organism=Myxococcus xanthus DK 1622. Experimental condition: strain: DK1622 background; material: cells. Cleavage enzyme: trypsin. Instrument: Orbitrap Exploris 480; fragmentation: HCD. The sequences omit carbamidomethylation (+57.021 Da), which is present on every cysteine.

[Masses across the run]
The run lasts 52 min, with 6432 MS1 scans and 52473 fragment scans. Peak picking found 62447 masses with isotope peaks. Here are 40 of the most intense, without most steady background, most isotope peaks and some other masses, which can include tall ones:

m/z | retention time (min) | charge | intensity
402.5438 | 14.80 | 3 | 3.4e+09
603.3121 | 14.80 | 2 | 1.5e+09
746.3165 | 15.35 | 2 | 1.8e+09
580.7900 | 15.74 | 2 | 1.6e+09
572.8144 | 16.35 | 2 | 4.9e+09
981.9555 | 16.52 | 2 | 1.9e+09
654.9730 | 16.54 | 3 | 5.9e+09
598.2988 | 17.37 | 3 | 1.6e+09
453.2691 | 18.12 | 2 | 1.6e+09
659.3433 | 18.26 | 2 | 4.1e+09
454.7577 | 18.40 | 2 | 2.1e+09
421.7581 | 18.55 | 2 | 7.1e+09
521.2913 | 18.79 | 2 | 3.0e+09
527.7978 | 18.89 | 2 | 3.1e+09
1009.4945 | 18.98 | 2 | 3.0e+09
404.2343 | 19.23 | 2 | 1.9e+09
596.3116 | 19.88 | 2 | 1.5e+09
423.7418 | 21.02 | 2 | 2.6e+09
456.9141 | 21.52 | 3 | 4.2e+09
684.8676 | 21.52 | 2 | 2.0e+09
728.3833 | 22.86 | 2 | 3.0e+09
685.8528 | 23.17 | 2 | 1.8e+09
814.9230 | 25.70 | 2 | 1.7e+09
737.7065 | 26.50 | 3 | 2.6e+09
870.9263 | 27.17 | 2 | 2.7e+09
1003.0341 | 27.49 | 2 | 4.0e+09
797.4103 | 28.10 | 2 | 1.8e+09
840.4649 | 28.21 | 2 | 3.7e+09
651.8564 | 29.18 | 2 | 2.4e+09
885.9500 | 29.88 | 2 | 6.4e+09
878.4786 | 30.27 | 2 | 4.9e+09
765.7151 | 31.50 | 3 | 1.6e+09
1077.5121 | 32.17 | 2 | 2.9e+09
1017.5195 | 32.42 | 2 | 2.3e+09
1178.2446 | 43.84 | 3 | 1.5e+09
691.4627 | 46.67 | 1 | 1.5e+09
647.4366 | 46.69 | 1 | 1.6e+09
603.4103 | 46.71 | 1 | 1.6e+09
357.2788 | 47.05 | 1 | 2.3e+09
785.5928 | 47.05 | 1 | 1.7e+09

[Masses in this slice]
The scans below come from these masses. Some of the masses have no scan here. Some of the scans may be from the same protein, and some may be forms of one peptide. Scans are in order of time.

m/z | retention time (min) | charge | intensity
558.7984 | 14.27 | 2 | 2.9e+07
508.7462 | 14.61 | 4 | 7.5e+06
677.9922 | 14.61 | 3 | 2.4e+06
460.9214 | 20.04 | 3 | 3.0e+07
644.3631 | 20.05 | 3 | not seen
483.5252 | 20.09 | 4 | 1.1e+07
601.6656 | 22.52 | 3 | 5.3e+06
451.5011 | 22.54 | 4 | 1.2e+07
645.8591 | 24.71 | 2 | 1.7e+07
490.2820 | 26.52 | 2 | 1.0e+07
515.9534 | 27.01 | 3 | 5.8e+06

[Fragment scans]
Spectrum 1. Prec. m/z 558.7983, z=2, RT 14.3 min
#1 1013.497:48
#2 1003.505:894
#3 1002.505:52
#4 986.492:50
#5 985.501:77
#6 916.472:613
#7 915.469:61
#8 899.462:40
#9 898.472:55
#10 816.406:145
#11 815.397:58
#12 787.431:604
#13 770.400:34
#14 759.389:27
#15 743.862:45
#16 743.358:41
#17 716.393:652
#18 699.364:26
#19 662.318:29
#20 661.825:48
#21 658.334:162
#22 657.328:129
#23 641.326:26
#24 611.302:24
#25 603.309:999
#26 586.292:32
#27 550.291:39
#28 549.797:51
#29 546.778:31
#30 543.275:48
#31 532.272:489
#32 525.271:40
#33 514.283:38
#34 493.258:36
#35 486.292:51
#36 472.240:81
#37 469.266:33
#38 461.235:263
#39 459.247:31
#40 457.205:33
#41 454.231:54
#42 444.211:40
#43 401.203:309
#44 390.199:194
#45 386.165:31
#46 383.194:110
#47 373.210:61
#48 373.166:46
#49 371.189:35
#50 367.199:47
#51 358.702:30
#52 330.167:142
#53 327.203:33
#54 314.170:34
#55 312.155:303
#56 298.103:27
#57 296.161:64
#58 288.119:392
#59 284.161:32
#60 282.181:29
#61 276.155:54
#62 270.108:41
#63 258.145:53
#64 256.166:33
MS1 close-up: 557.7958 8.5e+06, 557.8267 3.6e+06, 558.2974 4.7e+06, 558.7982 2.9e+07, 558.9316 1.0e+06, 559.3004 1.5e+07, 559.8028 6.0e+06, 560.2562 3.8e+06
Ion assignments: 276.155 y2, 390.199 y3, 461.235 y4, 532.272 y5, 603.309 y6, 716.393 y7, 358.702 y7++, 787.431 y8, 916.472 y9, 1003.505 y10, 330.167 b3, 401.203 b4, 514.283 b5, 258.145 y2-H2O, 444.211 y4-NH3, 699.364 y7-NH3, 770.400 y8-NH3, 985.501 y10-H2O, 312.155 b3-H2O, 383.194 b4-H2O, 373.210 a4, 486.292 a5, 549.797 precursor-H2O++, 256.166 ALA internal, 270.108 SEA-H2O internal, 288.119 SEA internal, 296.161 EAL-H2O internal, 314.170 EAL internal, 327.203 ALAA internal, 386.165 AANE internal
Assignment: ISEALAAANEK (0.99)

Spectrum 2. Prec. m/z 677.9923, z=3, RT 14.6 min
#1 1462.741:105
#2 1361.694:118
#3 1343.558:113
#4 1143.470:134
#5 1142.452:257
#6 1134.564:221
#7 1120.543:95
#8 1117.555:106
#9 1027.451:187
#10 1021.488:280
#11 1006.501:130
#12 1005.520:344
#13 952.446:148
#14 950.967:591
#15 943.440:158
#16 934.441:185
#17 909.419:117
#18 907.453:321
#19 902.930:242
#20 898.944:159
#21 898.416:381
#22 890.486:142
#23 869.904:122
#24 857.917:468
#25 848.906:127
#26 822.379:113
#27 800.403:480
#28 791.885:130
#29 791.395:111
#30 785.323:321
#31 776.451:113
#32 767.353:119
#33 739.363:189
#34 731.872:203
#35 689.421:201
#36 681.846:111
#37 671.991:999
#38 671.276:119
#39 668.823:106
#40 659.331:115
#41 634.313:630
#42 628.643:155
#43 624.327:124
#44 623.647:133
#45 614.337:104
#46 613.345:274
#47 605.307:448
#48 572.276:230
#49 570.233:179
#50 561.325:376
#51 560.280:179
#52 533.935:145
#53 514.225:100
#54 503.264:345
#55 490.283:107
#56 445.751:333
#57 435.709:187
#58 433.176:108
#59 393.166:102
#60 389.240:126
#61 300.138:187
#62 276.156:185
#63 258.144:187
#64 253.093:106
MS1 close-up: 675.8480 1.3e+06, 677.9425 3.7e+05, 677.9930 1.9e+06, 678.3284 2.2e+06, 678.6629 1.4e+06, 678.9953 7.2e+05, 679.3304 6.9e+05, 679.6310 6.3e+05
Ion assignments: 276.156 y2, 389.240 y3, 490.283 y4, 561.325 y5, 689.421 y6, 776.451 y7, 445.751 y8++, 1005.520 y9, 503.264 y9++, 1134.564 y10, 624.327 y11++, 1361.694 y12, 1462.741 y13, 731.872 y13++, 800.403 y14++, 857.917 y15++, 572.276 y15+++, 907.453 y16++, 605.307 y16+++, 950.967 y17++, 634.313 y17+++, 433.176 b4, 570.233 b5, 671.276 b6, 785.323 b7, 393.166 b7++, 898.416 b8, 1027.451 b9, 514.225 b9++, 1343.558 b12, 943.440 b17++, 258.144 y2-H2O, 791.395 y14-H2O++, 791.885 y14-NH3++, 848.906 y15-H2O++, 898.944 y16-NH3++, 300.138 b3-H2O, 869.904 b16-H2O++, 671.991 precursor-H2O+++, 253.093 DH internal
Assignment: MSVDHTNIEDNSKATLEK (0.99)

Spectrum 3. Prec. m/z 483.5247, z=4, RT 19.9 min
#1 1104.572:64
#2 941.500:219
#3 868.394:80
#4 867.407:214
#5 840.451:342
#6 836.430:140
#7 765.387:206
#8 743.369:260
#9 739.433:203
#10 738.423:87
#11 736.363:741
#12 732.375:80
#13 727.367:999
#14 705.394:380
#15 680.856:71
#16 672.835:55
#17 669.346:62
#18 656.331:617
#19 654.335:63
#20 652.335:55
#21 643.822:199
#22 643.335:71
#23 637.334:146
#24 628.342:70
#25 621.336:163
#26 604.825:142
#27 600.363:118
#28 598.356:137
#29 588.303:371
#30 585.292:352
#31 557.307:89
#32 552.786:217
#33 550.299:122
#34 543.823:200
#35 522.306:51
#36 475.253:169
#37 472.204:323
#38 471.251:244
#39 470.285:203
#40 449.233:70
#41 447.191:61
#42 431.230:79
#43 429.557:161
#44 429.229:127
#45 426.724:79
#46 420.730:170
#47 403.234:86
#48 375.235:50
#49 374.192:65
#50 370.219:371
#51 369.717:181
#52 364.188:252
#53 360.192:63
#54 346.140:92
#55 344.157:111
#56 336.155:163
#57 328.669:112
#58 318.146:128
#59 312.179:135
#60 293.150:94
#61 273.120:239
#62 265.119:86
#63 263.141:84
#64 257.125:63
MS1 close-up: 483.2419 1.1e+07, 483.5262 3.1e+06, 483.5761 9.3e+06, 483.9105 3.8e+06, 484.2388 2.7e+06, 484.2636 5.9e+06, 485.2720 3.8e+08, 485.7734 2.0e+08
Ion assignments: 598.356 y5, 470.285 y9++, 543.823 y10++, 600.363 y11++, 732.375 b7
Assignment: KVTGVSCLFGGVKPPEKK (0.60)
Apparently also in the isolation window: SGQAYTIAALCHR, 3+, precursor 483.24. Ions: 273.120 b3, 312.179 y2, 344.157 b4, 585.292 y4, 656.331 y5, 727.367 y6, 840.451 y7, 941.500 y8, 1104.572 y9

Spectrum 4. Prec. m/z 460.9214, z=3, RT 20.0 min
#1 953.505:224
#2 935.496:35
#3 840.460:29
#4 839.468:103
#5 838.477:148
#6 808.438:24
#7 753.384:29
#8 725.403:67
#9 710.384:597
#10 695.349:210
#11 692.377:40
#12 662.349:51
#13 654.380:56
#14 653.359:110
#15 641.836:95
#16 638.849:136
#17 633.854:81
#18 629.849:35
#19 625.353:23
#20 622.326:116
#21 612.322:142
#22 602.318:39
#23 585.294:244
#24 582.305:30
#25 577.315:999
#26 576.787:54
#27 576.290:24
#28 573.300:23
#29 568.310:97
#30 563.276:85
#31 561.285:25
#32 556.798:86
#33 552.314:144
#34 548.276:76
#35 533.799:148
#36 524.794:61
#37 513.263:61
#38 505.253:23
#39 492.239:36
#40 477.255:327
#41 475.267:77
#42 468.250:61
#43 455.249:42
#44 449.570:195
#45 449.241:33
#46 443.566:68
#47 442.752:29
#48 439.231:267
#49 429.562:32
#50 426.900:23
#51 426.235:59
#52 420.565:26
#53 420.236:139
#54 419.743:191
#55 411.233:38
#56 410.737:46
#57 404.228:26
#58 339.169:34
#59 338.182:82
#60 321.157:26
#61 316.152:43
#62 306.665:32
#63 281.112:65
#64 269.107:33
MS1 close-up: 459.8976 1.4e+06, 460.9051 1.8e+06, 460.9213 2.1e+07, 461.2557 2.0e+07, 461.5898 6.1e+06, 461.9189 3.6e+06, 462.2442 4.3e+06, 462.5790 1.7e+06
Ion assignments: 338.182 y2, 439.231 y3, 552.314 y4, 653.359 y5, 710.384 y6, 838.477 y7, 419.743 y7++, 953.505 y8, 477.255 y8++, 533.799 y9++, 577.315 y10++, 633.854 y11++, 321.157 y2-NH3, 692.377 y6-H2O, 410.737 y7-H2O++, 411.233 y7-NH3++, 935.496 y8-H2O, 468.250 y8-H2O++, 524.794 y9-H2O++, 568.310 y10-H2O++, 455.249 precursor-NH3+++, 316.152 SLD internal
Assignment: NLSLDKGTLTYR (0.65); or NISLDKGTLTYR (0.30)

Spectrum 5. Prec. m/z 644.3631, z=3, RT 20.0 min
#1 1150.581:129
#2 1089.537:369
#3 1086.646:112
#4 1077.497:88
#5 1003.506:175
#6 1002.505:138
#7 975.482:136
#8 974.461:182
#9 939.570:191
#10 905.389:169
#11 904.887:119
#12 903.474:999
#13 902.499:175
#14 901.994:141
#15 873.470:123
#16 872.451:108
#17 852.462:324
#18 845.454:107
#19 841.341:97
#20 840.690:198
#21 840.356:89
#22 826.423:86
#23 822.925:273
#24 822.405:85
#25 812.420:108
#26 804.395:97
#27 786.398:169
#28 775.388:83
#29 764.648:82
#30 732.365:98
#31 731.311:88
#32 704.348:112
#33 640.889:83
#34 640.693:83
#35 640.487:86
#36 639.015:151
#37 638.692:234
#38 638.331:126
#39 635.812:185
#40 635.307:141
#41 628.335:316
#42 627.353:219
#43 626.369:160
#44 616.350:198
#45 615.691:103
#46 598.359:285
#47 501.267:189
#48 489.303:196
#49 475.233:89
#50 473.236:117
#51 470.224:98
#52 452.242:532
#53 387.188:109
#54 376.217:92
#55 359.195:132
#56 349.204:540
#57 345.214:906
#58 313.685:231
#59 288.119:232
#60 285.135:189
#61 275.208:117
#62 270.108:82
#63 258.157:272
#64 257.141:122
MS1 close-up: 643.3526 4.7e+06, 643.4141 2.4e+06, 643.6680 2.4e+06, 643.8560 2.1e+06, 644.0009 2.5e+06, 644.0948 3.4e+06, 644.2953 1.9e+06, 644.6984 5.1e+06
Ion assignments: 275.208 y2, 598.359 y5, 939.570 y9, 1086.646 y10, 852.462 y16++, 901.994 y17++, 732.365 b7, 845.454 b8, 975.482 b9-NH3, 1089.537 b11-NH3, 638.692 precursor-NH3+++, 902.499 y17++ 13C
Assignment: KVTGVSCLFGGVKPPEKK (0.90)

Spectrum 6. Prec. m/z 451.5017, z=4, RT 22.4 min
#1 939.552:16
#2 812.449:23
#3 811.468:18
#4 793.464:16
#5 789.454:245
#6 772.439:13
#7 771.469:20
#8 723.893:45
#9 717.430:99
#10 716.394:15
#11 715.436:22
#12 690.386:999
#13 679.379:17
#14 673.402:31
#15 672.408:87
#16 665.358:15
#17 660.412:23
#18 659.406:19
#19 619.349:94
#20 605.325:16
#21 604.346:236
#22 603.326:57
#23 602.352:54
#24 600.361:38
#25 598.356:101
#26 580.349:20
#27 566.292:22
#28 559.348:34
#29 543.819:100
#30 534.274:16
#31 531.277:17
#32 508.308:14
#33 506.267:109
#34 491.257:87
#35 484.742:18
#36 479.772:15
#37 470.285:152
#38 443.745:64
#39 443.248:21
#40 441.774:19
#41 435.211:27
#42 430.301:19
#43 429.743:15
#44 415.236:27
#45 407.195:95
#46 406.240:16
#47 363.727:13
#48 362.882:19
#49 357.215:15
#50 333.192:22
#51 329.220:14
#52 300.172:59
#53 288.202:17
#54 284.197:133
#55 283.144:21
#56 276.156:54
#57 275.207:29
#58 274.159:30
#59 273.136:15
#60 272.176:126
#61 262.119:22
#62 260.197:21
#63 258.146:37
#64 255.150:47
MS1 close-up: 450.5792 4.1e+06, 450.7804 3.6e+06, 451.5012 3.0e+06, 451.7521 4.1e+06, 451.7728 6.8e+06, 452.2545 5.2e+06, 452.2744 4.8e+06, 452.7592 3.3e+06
Ion assignments: 275.207 y2, 598.356 y5, 363.727 y6++, 441.774 y8++, 470.285 y9++, 543.819 y10++, 362.882 y10+++, 600.361 y11++, 723.893 y13++, 258.146 b3, 357.215 b4, 603.326 b12++, 580.349 y5-H2O, 329.220 a4
Assignment: VTGVSCLFGGVKPPEKK (0.99)
Apparently also in the isolation window: IVAIVMEK, 2+, precursor 451.77. Ions: 276.156 y2, 284.197 b3, 407.195 y3, 506.267 y4, 619.349 y5, 690.386 y6, 789.454 y7

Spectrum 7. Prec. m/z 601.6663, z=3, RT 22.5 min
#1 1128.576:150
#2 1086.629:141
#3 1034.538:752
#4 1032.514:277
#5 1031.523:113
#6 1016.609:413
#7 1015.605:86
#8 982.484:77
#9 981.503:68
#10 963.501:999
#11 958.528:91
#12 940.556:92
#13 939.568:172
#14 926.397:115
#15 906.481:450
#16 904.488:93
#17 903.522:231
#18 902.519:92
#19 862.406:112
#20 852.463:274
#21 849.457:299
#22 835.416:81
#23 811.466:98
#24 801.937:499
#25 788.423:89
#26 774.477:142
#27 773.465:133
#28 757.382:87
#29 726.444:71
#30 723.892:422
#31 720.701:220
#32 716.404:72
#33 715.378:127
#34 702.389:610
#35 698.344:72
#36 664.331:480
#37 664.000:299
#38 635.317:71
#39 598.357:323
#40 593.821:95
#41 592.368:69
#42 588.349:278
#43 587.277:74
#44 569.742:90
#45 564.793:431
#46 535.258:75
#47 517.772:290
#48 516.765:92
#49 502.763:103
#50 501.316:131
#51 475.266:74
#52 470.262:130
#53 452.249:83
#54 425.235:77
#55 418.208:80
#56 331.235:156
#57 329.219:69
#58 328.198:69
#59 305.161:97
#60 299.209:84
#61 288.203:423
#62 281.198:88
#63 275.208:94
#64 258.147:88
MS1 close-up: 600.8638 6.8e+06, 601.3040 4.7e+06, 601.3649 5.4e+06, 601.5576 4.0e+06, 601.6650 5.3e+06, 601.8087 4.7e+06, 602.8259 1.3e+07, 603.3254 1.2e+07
The same neutral mass as scan 6, in a different charge state and at about the same time. The peaks in common include that scan's b3, y2, y5 and y13++.
Ion assignments: 275.208 y2, 598.357 y5, 726.444 y6, 939.568 y9, 1086.629 y10, 723.892 y13++, 801.937 y15++, 852.463 y16++, 258.147 b3, 715.378 y13-NH3++
Assignment: VTGVSCLFGGVKPPEKK (0.99)
Apparently also in the isolation window: ELGLSDRVEFQPPVHHDDLAK, 4+, precursor 601.31. Ions: 331.235 y3, 698.344 y6, 1031.523 y9, 1128.576 y10

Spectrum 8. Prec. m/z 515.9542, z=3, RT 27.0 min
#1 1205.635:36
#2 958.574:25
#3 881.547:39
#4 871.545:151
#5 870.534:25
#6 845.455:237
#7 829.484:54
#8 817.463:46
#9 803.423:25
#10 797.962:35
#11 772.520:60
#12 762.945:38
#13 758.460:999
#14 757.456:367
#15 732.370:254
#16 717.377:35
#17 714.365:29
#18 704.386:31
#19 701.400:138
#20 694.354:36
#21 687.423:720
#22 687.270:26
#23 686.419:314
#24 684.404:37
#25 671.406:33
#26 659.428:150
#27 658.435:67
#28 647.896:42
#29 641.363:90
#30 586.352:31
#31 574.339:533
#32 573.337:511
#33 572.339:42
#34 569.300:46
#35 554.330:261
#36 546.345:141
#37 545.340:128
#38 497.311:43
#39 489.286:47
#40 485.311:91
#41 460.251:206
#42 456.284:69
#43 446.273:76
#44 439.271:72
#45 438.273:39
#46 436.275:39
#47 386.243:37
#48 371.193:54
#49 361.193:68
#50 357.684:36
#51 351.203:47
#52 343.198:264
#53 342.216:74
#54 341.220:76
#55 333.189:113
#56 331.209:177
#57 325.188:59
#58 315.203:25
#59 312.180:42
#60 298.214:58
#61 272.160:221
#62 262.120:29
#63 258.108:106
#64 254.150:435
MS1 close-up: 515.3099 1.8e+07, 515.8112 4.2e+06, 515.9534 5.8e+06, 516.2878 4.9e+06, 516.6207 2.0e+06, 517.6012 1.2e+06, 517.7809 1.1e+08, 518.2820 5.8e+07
Against scan 5, this peptide measures about 385.23 Da lighter. Recurring here: scan 5's b7 and b8. Moved by the same mass: scan 5's y9 to 554.330 (y6 here).
Ion assignments: 341.220 y3, 497.311 y5, 554.330 y6, 701.400 y7, 351.203 y7++, 386.243 b4, 485.311 b5, 572.339 b6, 732.370 b7, 845.455 b8, 1205.635 b12, 714.365 b7-H2O, 357.684 b7-H2O++, 817.463 a8
Assignment: KVTGVSCLFGGVKPP (0.99)

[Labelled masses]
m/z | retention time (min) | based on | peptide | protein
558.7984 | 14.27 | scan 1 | ISEALAAANEK | Lipoprotein (Q1D4R4)
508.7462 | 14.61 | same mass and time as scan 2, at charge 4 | MSVDHTNIEDNSKATLEK | Lipoprotein (Q1D4R4)
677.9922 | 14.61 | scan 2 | MSVDHTNIEDNSKATLEK | Lipoprotein (Q1D4R4)
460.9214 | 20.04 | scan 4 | NLSLDKGTLTYR (I or L uncertain) | Lipoprotein (Q1D4R4)
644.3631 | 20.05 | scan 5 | KVTGVSCLFGGVKPPEKK | Lipoprotein (Q1D4R4)
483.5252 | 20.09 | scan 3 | KVTGVSCLFGGVKPPEKK (uncertain) | Lipoprotein (Q1D4R4), if the peptide is right
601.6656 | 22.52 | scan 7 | VTGVSCLFGGVKPPEKK | Lipoprotein (Q1D4R4)
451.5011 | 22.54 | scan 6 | VTGVSCLFGGVKPPEKK | Lipoprotein (Q1D4R4)
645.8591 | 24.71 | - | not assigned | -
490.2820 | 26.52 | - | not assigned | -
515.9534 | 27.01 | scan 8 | KVTGVSCLFGGVKPP | Lipoprotein (Q1D4R4)

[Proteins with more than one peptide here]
- Scans 1, 2, 4, 5, 6, 7 and 8: 6 peptides of Lipoprotein (MXAN_4184, Q1D4R4). These scans cover residues 38-48, 99-116 and 126-155 of its 158 residues. Scan 3 may belong here too.